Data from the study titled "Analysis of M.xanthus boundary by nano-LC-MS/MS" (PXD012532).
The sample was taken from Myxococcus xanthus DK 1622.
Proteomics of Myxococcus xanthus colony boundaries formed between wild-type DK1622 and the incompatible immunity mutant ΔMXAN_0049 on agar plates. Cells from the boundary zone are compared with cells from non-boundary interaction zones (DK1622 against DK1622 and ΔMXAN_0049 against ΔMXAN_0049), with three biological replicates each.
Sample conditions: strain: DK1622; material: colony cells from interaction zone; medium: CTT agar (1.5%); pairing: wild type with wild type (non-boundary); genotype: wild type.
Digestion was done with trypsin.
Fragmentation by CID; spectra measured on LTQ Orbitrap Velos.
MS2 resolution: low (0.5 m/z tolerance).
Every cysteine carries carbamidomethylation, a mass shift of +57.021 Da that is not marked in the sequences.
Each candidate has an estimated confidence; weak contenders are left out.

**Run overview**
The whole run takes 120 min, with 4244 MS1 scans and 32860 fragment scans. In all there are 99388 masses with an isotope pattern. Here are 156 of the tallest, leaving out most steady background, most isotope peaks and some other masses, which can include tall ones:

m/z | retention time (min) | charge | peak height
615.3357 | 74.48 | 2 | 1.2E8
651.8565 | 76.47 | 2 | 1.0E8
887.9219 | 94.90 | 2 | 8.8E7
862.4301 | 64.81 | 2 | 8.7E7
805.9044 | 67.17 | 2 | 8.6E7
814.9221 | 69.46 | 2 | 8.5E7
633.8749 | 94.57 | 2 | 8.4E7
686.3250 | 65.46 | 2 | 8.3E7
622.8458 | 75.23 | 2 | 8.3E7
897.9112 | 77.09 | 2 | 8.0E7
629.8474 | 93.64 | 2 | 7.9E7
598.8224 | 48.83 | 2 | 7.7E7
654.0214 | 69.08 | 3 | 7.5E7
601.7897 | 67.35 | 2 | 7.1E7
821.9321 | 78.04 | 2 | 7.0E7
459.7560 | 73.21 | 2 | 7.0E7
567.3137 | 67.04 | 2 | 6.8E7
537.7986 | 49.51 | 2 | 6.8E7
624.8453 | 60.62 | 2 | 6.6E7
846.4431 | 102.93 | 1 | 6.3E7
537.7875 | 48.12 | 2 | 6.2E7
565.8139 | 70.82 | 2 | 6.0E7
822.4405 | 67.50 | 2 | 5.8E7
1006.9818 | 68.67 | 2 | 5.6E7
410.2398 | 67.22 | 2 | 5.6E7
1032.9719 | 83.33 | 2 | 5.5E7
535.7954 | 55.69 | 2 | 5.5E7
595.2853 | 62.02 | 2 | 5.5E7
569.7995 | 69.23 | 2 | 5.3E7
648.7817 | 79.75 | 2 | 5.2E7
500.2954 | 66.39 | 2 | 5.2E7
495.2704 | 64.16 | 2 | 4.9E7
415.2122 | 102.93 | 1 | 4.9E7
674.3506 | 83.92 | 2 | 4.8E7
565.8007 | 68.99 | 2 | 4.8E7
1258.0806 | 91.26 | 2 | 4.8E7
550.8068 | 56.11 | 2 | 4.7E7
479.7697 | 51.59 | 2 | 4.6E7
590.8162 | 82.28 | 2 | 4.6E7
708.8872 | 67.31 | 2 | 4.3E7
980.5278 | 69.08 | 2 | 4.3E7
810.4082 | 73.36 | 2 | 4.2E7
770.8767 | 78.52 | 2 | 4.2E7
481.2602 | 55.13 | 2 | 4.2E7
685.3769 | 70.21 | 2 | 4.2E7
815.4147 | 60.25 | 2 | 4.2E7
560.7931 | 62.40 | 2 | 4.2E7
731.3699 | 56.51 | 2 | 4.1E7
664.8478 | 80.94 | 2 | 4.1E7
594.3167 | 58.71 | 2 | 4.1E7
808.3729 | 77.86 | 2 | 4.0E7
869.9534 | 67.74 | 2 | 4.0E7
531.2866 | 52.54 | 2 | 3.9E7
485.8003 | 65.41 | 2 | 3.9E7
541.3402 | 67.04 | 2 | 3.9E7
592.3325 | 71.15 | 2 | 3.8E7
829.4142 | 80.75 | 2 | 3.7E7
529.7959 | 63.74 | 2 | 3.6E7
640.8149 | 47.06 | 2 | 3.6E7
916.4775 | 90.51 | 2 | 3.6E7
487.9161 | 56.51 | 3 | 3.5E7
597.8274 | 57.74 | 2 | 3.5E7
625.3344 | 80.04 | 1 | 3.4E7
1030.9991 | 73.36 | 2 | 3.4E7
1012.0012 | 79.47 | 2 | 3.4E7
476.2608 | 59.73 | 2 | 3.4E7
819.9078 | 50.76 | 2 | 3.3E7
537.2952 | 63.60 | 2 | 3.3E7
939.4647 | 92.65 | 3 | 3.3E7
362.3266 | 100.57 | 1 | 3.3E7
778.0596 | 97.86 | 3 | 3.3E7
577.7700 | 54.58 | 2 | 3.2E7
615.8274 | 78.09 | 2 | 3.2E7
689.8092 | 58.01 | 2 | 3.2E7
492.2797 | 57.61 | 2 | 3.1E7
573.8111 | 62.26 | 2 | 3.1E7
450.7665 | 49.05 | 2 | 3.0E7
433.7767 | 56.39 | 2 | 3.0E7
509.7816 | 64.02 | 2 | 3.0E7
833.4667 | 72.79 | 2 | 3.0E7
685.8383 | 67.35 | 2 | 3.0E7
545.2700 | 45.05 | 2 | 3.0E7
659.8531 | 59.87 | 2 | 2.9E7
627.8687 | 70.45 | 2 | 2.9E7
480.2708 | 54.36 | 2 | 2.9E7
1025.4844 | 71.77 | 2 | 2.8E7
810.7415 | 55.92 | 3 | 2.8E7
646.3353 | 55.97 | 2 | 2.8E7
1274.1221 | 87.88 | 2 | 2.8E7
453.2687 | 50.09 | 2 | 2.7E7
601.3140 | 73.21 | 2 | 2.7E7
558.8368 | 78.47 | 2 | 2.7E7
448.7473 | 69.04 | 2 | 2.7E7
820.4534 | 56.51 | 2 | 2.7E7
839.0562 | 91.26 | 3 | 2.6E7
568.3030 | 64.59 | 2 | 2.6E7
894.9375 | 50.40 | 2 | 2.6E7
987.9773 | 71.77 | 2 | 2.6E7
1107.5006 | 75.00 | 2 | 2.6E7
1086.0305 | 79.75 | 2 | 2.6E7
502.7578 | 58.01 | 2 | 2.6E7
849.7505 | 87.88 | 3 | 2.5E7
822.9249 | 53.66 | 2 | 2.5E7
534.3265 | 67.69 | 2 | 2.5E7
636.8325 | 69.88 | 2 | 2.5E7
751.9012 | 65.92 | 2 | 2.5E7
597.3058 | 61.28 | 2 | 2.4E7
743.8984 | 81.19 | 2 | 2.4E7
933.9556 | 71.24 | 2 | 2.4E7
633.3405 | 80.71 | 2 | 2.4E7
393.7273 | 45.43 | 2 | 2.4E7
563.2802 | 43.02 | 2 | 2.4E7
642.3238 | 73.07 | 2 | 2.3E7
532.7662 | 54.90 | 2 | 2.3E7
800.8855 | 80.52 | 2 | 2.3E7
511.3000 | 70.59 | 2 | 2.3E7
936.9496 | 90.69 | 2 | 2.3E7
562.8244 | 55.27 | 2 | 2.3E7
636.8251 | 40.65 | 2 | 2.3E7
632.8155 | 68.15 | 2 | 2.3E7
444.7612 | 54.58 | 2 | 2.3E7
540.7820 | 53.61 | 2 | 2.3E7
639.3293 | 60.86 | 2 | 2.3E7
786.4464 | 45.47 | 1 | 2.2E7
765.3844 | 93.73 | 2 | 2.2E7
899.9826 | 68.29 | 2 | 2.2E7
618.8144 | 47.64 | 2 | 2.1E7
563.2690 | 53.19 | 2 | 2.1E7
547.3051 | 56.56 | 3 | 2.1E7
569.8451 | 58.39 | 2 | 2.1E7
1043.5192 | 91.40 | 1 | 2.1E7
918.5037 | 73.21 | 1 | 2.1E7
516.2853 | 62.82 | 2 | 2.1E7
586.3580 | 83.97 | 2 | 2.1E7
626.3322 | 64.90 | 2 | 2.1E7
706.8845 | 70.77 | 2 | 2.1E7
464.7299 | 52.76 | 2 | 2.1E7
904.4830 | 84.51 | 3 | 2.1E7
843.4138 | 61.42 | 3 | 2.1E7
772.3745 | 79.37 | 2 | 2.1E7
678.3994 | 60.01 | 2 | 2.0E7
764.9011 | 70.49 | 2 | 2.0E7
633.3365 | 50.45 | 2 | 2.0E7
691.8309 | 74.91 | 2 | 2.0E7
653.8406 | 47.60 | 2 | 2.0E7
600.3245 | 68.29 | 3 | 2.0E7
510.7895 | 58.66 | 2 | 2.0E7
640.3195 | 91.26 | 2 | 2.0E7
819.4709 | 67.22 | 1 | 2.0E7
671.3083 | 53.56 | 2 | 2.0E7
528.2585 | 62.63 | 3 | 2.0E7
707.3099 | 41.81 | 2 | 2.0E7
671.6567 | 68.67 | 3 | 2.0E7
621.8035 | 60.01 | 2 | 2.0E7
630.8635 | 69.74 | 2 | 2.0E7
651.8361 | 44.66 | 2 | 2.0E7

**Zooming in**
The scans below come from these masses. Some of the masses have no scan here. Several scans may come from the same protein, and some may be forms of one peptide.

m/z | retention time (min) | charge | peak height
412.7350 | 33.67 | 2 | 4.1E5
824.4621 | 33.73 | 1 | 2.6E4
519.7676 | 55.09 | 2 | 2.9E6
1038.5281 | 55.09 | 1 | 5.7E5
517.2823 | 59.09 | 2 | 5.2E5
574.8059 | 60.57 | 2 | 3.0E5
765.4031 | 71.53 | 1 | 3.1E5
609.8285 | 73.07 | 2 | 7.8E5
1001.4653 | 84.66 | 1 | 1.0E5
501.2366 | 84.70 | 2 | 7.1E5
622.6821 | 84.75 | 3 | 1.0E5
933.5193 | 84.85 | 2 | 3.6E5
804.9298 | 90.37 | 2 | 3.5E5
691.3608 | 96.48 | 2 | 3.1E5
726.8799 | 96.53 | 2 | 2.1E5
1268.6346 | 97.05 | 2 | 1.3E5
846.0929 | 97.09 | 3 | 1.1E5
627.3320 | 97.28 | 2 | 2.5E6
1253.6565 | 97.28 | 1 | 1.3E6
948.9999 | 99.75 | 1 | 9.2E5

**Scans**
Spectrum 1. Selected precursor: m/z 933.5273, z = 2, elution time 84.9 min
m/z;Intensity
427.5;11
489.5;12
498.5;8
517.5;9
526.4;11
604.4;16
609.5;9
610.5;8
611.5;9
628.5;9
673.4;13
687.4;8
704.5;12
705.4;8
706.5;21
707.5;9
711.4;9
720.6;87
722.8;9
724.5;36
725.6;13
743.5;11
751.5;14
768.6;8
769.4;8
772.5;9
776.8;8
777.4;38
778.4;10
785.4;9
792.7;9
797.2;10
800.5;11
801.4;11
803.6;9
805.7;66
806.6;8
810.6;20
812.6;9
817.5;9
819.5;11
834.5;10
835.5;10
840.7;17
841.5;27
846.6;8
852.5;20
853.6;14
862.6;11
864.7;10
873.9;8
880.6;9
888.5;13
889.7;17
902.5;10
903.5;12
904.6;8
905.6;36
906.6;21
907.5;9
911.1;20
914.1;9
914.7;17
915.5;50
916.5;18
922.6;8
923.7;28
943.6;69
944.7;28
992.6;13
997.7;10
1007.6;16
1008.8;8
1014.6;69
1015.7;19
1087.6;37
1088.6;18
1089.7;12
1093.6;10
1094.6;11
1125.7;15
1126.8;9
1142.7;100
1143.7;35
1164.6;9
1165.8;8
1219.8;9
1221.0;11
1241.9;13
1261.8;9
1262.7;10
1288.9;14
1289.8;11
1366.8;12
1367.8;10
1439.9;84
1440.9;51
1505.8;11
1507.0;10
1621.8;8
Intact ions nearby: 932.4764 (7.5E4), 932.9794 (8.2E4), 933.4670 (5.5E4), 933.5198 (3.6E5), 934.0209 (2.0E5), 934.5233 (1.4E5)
Peak assignments: [(517.5, "y(5)"), (846.6, "y(8)"), (943.6, "y(9)"), (1014.6, "y(10)"), (1142.7, "y(11)"), (1439.9, "y(14)"), (720.6, "y(14)^2"), (777.4, "y(15)^2"), (427.5, "b(4)"), (724.5, "b(7)"), (852.5, "b(8)"), (923.7, "b(9)"), (1505.8, "b(15)"), (997.7, "y(10)-NH3"), (1125.7, "y(11)-NH3"), (706.5, "b(7)-H2O"), (834.5, "b(8)-H2O"), (905.6, "b(9)-H2O"), (707.5, "b(7)-H2O isotope"), (725.6, "b(7) isotope"), (944.7, "y(9) isotope"), (1015.7, "y(10) isotope"), (1126.8, "y(11)-NH3 isotope"), (1143.7, "y(11) isotope"), (1440.9, "y(14) isotope"), (1507.0, "b(15) isotope")]
Best hit: ALELPTVQAPSLEGVSVR
ID confidence: confident, 99%

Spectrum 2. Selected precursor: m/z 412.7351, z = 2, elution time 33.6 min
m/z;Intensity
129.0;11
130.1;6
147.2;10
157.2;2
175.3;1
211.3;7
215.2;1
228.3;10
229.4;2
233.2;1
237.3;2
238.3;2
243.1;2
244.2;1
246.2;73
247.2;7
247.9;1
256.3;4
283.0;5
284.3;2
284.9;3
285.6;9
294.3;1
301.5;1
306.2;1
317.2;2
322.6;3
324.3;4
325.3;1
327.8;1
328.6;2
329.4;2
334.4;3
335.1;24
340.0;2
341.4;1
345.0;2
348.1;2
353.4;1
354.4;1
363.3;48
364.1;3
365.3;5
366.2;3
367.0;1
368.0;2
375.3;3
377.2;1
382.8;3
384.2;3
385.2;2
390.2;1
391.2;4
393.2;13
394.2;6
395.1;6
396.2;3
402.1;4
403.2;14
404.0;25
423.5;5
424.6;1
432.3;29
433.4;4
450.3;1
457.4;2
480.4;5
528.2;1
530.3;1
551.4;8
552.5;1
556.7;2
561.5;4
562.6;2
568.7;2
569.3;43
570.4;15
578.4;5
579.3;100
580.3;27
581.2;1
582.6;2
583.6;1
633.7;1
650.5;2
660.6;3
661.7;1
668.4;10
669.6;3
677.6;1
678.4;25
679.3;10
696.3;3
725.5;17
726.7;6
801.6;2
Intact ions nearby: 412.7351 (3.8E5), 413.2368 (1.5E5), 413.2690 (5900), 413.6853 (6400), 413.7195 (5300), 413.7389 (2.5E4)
Peak assignments: [(147.2, "y(1)"), (246.2, "y(2)"), (432.3, "y(4)"), (569.3, "y(5)"), (668.4, "y(6)"), (335.1, "y(6)^2"), (725.5, "y(7)"), (363.3, "y(7)^2"), (157.2, "b(2)"), (256.3, "b(3)"), (393.2, "b(4)"), (579.3, "b(6)"), (678.4, "b(7)"), (238.3, "b(3)-H2O"), (365.3, "a(4)"), (129.0, "a(2) or y(1)-H2O"), (228.3, "a(3) or y(2)-H2O"), (551.4, "y(5)-H2O or a(6)"), (404.0, "p-H2O^2"), (433.4, "y(4) isotope"), (570.4, "y(5) isotope"), (580.3, "b(6) isotope"), (669.6, "y(6) isotope"), (679.3, "b(7) isotope")]
Best hit: VGVHGEVK
ID confidence: confident, 99%

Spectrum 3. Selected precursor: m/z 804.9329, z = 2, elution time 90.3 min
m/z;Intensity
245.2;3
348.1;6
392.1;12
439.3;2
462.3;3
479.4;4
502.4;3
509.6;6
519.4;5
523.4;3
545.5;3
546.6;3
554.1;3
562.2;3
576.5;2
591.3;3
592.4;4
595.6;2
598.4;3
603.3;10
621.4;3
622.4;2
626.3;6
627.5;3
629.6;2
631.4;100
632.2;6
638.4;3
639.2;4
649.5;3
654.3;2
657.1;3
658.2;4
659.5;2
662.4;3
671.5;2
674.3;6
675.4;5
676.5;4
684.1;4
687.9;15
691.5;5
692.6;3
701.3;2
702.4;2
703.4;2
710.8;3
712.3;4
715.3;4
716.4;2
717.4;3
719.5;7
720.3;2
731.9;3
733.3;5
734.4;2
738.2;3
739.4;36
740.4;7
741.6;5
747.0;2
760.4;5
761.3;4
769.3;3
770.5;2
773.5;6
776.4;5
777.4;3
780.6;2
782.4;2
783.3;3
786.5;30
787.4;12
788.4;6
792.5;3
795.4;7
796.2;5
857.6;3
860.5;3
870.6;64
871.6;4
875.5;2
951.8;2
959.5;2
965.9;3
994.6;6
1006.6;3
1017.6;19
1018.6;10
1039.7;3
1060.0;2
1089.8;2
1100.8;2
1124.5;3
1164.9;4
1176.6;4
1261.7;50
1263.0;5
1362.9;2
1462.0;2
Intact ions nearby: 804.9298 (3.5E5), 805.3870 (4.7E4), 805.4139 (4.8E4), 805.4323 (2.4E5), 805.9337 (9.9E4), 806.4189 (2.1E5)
Peak assignments: [(603.3, "y(5)"), (674.3, "y(6)"), (773.5, "y(7)"), (870.6, "y(8)"), (1017.6, "y(9)"), (1261.7, "y(11)"), (631.4, "y(11)^2"), (687.9, "y(12)^2"), (348.1, "b(3)"), (592.4, "b(5)"), (739.4, "b(6)"), (1006.6, "b(9)"), (740.4, "b(6) isotope"), (871.6, "y(8) isotope"), (1018.6, "y(9) isotope")]
Best hit: YAIPFFPVATQQAR
ID confidence: confident, 99%

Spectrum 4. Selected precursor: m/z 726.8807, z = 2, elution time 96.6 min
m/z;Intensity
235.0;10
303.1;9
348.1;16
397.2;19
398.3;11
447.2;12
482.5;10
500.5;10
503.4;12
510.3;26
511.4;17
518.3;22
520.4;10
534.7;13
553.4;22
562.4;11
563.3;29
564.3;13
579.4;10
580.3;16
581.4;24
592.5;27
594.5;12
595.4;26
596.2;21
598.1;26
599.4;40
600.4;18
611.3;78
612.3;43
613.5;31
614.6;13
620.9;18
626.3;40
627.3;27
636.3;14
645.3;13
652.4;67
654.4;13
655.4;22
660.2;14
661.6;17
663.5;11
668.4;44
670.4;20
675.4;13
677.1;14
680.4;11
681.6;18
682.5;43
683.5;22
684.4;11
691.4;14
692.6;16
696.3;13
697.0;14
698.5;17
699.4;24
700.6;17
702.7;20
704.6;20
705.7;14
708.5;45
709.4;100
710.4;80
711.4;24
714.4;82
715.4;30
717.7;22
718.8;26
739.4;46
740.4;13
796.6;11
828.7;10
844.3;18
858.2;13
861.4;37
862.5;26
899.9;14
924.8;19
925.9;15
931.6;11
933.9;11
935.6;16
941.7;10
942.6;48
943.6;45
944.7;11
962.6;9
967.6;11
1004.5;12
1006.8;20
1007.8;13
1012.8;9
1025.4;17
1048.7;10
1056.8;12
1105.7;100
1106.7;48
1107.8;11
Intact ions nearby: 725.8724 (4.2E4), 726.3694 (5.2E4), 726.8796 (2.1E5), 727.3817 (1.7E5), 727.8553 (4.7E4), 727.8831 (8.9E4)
Against scan 3, this peptide measures about 156.10 Da lighter. Shared peaks include that scan's b(6). Moved by the same mass: that scan's y(5) to 447.2 (y(4) here), y(6) to 518.3 (y(5) here), y(8) to 714.4 (y(7) here), y(9) to 861.4 (y(8) here), y(11) to 1105.7 (y(10) here).
Peak assignments: [(447.2, "y(4)"), (518.3, "y(5)"), (714.4, "y(7)"), (861.4, "y(8)"), (1105.7, "y(10)"), (235.0, "b(2)"), (739.4, "b(6)"), (935.6, "b(8)"), (715.4, "y(7) isotope"), (740.4, "b(6) isotope"), (862.5, "y(8) isotope"), (1106.7, "y(10) isotope")]
Best hit: YAIPFFPVATQQA
ID confidence: confident, 99%

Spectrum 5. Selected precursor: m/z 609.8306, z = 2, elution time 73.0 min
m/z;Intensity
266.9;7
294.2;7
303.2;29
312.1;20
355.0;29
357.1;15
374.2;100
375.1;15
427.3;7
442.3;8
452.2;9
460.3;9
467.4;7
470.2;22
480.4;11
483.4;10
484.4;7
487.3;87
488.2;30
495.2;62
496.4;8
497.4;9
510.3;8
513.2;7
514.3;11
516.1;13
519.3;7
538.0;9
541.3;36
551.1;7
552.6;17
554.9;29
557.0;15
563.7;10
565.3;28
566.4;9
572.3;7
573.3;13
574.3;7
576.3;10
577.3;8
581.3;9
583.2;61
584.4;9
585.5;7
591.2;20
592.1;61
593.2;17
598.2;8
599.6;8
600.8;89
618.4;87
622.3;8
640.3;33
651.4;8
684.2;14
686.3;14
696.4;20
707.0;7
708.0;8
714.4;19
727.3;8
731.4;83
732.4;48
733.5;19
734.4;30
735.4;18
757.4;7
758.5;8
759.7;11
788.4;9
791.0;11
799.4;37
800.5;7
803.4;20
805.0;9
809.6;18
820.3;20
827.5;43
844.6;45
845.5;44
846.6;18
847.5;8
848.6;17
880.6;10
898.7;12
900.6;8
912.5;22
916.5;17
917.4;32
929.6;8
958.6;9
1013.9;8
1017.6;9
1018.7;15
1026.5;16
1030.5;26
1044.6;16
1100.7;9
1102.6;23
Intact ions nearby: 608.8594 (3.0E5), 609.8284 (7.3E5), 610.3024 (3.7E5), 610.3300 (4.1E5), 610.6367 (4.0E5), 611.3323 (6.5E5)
Peak assignments: [(303.2, "y(2)"), (374.2, "y(3)"), (487.3, "y(4)"), (618.4, "y(5)"), (731.4, "y(6)"), (844.6, "y(7)"), (1030.5, "y(9)"), (375.1, "b(4)"), (916.5, "b(9)"), (1044.6, "b(10)"), (357.1, "b(4)-H2O"), (1026.5, "b(10)-H2O"), (714.4, "y(6)-NH3 or b(7)-H2O"), (827.5, "y(7)-NH3 or b(8)-H2O"), (600.8, "p-H2O^2")]
Best hit: STGELLMLAQR
ID confidence: confident, 99%

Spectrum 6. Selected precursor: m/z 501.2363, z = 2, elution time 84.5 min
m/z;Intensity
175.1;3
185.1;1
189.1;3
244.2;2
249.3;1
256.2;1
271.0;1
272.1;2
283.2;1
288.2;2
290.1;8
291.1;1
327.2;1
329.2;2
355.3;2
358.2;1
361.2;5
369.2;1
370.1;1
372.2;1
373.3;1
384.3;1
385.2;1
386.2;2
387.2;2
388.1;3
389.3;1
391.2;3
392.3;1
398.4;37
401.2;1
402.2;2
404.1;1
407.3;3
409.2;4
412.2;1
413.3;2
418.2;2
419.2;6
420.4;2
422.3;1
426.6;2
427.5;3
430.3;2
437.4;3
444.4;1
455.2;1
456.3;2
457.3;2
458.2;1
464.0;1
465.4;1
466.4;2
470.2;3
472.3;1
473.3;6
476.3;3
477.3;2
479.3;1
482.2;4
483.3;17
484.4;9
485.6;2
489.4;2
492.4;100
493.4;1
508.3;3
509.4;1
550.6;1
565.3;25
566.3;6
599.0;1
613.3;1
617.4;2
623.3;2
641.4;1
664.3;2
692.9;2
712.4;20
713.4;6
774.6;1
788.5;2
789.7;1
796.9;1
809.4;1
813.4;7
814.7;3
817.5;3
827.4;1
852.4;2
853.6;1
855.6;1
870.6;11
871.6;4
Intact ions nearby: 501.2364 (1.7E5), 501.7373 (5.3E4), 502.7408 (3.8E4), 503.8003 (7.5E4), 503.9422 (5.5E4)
Peak assignments: [(175.1, "y(1)"), (361.2, "y(2)"), (508.3, "y(3)"), (565.3, "y(4)"), (712.4, "y(5)"), (813.4, "y(6)"), (407.3, "y(6)^2"), (870.6, "y(7)"), (189.1, "b(2)"), (290.1, "b(3)"), (398.4, "y(6)-H2O^2"), (419.2, "b(4)-H2O"), (476.3, "b(5)-H2O"), (492.4, "p-H2O^2"), (420.4, "b(4)-H2O isotope"), (566.3, "y(4) isotope"), (713.4, "y(5) isotope"), (871.6, "y(7) isotope")]
Best hit: MGTFGFWR
ID confidence: confident, 99%

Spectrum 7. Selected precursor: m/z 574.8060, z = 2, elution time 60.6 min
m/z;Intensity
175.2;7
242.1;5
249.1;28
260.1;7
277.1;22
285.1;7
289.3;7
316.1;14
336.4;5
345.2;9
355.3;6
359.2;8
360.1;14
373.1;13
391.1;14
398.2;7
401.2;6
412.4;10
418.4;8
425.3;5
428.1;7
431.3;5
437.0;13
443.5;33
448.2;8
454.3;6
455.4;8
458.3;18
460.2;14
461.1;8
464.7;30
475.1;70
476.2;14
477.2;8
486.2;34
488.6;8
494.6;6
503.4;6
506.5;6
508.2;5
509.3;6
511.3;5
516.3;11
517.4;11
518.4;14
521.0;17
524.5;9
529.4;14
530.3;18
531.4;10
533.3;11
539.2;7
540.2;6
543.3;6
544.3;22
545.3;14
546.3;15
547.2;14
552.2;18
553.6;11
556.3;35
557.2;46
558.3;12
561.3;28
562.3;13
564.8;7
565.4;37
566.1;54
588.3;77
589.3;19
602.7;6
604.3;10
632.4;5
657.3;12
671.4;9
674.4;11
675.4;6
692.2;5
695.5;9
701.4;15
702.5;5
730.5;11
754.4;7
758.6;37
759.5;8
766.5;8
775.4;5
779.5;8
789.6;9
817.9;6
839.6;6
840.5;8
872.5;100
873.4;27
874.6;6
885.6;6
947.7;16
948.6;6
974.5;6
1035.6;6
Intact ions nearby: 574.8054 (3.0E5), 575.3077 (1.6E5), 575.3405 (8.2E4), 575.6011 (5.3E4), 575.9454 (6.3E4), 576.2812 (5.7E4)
Peak assignments: [(175.2, "y(1)"), (289.3, "y(2)"), (360.1, "y(3)"), (475.1, "y(4)"), (588.3, "y(5)"), (701.4, "y(6)"), (758.6, "y(7)"), (872.5, "y(8)"), (1035.6, "y(9)"), (518.4, "y(9)^2"), (277.1, "b(2)"), (391.1, "b(3)"), (448.2, "b(4)"), (561.3, "b(5)"), (674.4, "b(6)"), (974.5, "b(9)"), (373.1, "b(3)-H2O"), (431.3, "b(4)-NH3"), (543.3, "b(5)-H2O"), (544.3, "b(5)-NH3"), (657.3, "b(6)-NH3"), (249.1, "a(2)"), (533.3, "a(5)"), (566.1, "p-H2O^2"), (476.2, "y(4) isotope"), (562.3, "b(5) isotope"), (589.3, "y(5) isotope"), (675.4, "b(6) isotope"), (702.5, "y(6) isotope"), (759.5, "y(7) isotope"), (873.4, "y(8) isotope")]
Best hit: IYNGLLDANR
ID confidence: confident, 99%

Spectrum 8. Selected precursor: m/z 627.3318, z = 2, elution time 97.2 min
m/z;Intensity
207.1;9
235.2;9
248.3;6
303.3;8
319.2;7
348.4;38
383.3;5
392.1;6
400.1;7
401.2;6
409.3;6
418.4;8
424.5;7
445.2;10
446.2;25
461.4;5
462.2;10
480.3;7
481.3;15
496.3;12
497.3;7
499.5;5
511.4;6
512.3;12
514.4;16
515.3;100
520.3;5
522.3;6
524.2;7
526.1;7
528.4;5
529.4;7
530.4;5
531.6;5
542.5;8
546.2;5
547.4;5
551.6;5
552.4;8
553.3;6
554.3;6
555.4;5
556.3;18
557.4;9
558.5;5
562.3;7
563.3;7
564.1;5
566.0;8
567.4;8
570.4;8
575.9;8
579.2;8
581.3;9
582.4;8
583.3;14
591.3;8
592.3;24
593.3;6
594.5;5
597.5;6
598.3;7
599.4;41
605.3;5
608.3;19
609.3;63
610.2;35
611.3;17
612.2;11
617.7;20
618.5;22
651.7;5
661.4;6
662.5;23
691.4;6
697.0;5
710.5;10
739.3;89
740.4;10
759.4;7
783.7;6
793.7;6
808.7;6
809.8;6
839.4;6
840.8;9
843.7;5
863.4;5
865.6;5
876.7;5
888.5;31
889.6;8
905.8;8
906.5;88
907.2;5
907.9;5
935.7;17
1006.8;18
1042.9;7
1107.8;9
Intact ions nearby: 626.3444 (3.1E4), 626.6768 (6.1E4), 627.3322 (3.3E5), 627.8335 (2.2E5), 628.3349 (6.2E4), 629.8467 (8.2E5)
Relative to scan 4, this peptide measures about 199.10 Da lighter. The peaks in common include that scan's b(2), b(6) and b(8). Shifted by that mass: scan 4's y(4) to 248.3 (y(2) here), y(5) to 319.2 (y(3) here), y(7) to 515.3 (y(5) here), y(8) to 662.5 (y(6) here), y(10) to 906.5 (y(8) here).
Peak assignments: [(248.3, "y(2)"), (319.2, "y(3)"), (418.4, "y(4)"), (515.3, "y(5)"), (662.5, "y(6)"), (906.5, "y(8)"), (235.2, "b(2)"), (348.4, "b(3)"), (445.2, "b(4)"), (592.3, "b(5)"), (739.3, "b(6)"), (935.7, "b(8)"), (1006.8, "b(9)"), (1107.8, "b(10)"), (207.1, "a(2)"), (618.5, "p-H2O^2"), (593.3, "b(5) isotope"), (740.4, "b(6) isotope")]
Best hit: YAIPFFPVATQ
ID confidence: confident, 99%

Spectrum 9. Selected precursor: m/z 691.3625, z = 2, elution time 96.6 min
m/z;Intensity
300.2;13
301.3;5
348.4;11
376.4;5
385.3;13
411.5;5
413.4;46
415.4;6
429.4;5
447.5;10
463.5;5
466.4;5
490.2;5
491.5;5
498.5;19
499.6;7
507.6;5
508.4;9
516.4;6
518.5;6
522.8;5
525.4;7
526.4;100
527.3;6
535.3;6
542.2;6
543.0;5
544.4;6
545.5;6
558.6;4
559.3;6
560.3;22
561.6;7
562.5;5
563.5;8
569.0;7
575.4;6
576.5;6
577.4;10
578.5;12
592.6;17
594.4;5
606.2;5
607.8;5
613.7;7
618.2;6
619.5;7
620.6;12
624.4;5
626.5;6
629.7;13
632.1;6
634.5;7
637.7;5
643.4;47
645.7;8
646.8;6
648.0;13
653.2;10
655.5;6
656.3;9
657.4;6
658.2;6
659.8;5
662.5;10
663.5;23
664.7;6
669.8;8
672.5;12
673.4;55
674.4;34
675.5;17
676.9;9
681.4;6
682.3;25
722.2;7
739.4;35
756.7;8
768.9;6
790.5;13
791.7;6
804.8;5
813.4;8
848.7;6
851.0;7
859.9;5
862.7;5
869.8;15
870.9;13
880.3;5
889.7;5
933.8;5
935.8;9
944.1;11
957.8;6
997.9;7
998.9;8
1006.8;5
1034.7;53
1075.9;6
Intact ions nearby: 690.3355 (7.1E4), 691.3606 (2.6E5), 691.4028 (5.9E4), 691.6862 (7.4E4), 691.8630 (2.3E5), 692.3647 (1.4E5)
Peak assignments: none
Best hit: none found

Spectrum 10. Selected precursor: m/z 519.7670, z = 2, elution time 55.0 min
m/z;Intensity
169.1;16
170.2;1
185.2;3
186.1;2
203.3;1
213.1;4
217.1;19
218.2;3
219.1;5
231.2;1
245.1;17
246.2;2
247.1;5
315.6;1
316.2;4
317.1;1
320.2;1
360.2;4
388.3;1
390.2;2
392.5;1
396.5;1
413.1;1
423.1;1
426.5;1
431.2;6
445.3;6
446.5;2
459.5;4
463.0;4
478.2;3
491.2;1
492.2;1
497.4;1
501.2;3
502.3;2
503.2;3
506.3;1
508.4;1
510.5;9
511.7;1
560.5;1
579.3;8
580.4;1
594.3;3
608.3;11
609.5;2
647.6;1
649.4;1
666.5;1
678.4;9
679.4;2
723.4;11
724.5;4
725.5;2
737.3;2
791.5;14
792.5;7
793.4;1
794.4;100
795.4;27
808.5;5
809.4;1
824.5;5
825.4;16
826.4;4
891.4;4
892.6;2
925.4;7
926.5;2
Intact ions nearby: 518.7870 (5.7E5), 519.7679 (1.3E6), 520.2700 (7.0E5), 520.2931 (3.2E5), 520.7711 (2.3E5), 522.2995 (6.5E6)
Peak assignments: [(218.2, "y(2)"), (445.3, "y(5)"), (608.3, "y(6)"), (723.4, "y(7)"), (794.4, "y(8)"), (925.4, "y(9)"), (245.1, "b(2)"), (316.2, "b(3)"), (431.2, "b(4)"), (594.3, "b(5)"), (217.1, "a(2)"), (510.5, "p-H2O^2"), (446.5, "y(5) isotope"), (609.5, "y(6) isotope"), (724.5, "y(7) isotope"), (795.4, "y(8) isotope"), (926.5, "y(9) isotope")]
Best hit: LMADYGGIAK
ID confidence: confident, 99%

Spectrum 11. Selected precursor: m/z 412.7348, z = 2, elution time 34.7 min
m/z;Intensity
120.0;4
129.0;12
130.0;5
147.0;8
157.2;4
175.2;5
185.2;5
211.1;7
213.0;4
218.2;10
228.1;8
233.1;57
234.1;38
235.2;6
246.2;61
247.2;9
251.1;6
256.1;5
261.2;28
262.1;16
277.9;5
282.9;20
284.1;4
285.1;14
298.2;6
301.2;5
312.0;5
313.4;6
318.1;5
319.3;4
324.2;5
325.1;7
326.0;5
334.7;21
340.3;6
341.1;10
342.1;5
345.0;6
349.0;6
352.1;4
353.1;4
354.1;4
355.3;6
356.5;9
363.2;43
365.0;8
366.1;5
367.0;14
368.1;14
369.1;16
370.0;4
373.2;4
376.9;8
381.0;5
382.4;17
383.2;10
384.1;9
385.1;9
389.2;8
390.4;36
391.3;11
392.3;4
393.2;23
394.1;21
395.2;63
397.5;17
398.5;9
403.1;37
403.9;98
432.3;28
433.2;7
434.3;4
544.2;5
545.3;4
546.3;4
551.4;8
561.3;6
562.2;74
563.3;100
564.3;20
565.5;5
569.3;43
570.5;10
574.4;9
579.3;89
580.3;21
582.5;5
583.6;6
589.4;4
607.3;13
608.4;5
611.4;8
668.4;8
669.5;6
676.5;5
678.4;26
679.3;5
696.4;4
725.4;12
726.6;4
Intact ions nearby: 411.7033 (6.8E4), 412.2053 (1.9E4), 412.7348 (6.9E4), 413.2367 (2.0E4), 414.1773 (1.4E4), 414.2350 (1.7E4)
The same precursor as scan 2. The peaks in common include that scan's b(7), y(2), y(4), y(5), y(6), y(6)^2, y(7) and y(7)^2.
Peak assignments: [(246.2, "y(2)"), (432.3, "y(4)"), (569.3, "y(5)"), (285.1, "y(5)^2"), (668.4, "y(6)"), (334.7, "y(6)^2"), (725.4, "y(7)"), (363.2, "y(7)^2"), (157.2, "b(2)"), (393.2, "b(4)"), (579.3, "b(6)"), (678.4, "b(7)"), (561.3, "b(6)-H2O"), (403.9, "p-H2O^2"), (433.2, "y(4) isotope"), (570.5, "y(5) isotope"), (580.3, "b(6) isotope"), (679.3, "b(7) isotope"), (726.6, "y(7) isotope")]
Best hit: VGVHGEVK
ID confidence: confident, 98%

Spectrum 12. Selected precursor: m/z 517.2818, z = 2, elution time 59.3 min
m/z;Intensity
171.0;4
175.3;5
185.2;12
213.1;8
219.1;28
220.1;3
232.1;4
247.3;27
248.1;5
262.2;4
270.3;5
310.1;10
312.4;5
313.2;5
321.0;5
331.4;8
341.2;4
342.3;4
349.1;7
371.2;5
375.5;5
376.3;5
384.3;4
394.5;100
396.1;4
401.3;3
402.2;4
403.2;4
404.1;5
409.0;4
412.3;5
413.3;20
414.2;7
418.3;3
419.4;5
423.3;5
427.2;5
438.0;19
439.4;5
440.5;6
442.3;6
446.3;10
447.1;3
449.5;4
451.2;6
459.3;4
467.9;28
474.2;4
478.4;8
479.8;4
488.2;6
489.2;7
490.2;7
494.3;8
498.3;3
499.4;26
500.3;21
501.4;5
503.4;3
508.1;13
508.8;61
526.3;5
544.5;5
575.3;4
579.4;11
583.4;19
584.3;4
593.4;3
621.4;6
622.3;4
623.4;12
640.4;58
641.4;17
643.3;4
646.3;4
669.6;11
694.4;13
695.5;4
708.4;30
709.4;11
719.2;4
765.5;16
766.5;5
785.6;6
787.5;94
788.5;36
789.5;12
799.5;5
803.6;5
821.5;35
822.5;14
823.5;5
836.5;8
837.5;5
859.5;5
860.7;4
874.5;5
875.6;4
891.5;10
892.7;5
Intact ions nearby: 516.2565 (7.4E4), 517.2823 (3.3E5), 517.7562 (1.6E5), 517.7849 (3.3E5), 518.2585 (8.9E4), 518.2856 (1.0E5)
Peak assignments: [(175.3, "y(1)"), (413.3, "y(3)"), (526.3, "y(4)"), (583.4, "y(5)"), (640.4, "y(6)"), (787.5, "y(7)"), (394.5, "y(7)^2"), (467.9, "y(8)^2"), (247.3, "b(2)"), (621.4, "b(6)"), (859.5, "b(8)"), (623.4, "y(6)-NH3"), (219.1, "a(2)"), (694.4, "a(7)"), (508.8, "p-H2O^2"), (414.2, "y(3) isotope"), (584.3, "y(5) isotope"), (641.4, "y(6) isotope"), (788.5, "y(7) isotope")]
Best hit: VFFGGITHR
ID confidence: confident, 99%

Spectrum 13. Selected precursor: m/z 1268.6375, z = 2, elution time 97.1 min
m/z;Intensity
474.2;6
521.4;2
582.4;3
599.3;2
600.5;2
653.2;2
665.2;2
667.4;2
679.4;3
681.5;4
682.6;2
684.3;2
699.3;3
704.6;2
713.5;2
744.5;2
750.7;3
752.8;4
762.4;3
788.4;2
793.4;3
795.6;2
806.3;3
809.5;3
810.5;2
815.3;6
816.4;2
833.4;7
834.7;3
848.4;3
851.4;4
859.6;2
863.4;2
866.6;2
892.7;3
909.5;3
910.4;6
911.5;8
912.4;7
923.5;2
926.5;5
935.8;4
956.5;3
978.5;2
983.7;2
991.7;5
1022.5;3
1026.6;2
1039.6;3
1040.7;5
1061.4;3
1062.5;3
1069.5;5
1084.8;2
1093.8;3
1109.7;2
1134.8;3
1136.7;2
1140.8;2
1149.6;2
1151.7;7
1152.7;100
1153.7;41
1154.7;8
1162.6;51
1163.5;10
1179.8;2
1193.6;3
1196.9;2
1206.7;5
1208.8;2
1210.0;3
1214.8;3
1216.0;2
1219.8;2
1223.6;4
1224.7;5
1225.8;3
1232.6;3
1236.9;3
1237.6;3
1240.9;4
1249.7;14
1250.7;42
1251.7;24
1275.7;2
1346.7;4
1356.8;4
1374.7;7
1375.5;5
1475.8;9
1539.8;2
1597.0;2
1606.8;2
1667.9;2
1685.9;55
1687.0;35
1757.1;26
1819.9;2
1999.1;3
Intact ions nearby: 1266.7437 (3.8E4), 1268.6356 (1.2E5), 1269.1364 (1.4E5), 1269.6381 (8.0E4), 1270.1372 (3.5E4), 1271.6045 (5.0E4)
Peak assignments: [(1162.6, "y(12)"), (1275.7, "y(13)"), (1475.8, "y(15)"), (1685.9, "y(17)"), (1757.1, "y(18)"), (1999.1, "y(20)"), (667.4, "b(6)"), (851.4, "b(8)"), (1374.7, "b(13)"), (1667.9, "y(17)-H2O"), (762.4, "b(7)-H2O"), (833.4, "b(8)-H2O"), (1356.8, "b(13)-H2O"), (1163.5, "y(12) isotope"), (1375.5, "b(13) isotope"), (1687.0, "y(17) isotope")]
Best hit: FGMTTELAPIEALPGFSEAVAEGAK
ID confidence: fairly confident, 90%

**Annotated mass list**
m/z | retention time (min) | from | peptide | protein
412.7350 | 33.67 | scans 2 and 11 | VGVHGEVK | Serine/threonine protein kinase (Q1CVU5)
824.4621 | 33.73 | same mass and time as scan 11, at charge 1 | VGVHGEVK | Serine/threonine protein kinase (Q1CVU5)
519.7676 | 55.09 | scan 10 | LMADYGGIAK | NADH dehydrogenase I, M subunit (Q1DDD2)
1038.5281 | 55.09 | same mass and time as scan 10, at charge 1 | LMADYGGIAK | NADH dehydrogenase I, M subunit (Q1DDD2)
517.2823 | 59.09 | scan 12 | VFFGGITHR | NADH dehydrogenase I, M subunit (Q1DDD2)
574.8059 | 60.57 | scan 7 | IYNGLLDANR | NADH dehydrogenase I, M subunit (Q1DDD2)
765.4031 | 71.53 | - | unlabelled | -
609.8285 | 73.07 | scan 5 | STGELLMLAQR | Serine/threonine protein kinase (Q1CVU5)
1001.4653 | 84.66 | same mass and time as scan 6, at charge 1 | MGTFGFWR | NADH dehydrogenase I, M subunit (Q1DDD2)
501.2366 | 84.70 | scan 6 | MGTFGFWR | NADH dehydrogenase I, M subunit (Q1DDD2)
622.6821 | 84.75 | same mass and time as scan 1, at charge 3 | ALELPTVQAPSLEGVSVR | Trigger factor (Q1CZ89)
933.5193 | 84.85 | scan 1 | ALELPTVQAPSLEGVSVR | Trigger factor (Q1CZ89)
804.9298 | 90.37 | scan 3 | YAIPFFPVATQQAR | NADH dehydrogenase I, M subunit (Q1DDD2)
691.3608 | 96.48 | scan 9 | unlabelled | -
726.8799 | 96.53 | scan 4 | YAIPFFPVATQQA | NADH dehydrogenase I, M subunit (Q1DDD2)
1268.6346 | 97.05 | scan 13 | FGMTTELAPIEALPGFSEAVAEGAK | Trigger factor (Q1CZ89)
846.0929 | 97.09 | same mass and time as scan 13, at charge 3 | FGMTTELAPIEALPGFSEAVAEGAK | Trigger factor (Q1CZ89)
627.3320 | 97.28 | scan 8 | YAIPFFPVATQ | NADH dehydrogenase I, M subunit (Q1DDD2)
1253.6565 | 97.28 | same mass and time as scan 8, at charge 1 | YAIPFFPVATQ | NADH dehydrogenase I, M subunit (Q1DDD2)
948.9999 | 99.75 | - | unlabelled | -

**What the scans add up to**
- Scans 1 and 13: 2 peptides of Trigger factor (MXAN_6153, Q1CZ89). These scans cover residues 65-82 and 142-166 of its 396 residues.
- Scans 2, 5 and 11: 2 peptides of Serine/threonine protein kinase (MXAN_7371, Q1CVU5). These scans cover residues 39-49 and 174-181 of its 458 residues.
- Scans 3, 4, 6, 7, 8, 10 and 12: 7 peptides of NADH dehydrogenase I, M subunit (MXAN_1081, Q1DDD2). These scans cover residues 204-213, 286-307, 390-399 and 474-482 of its 577 residues.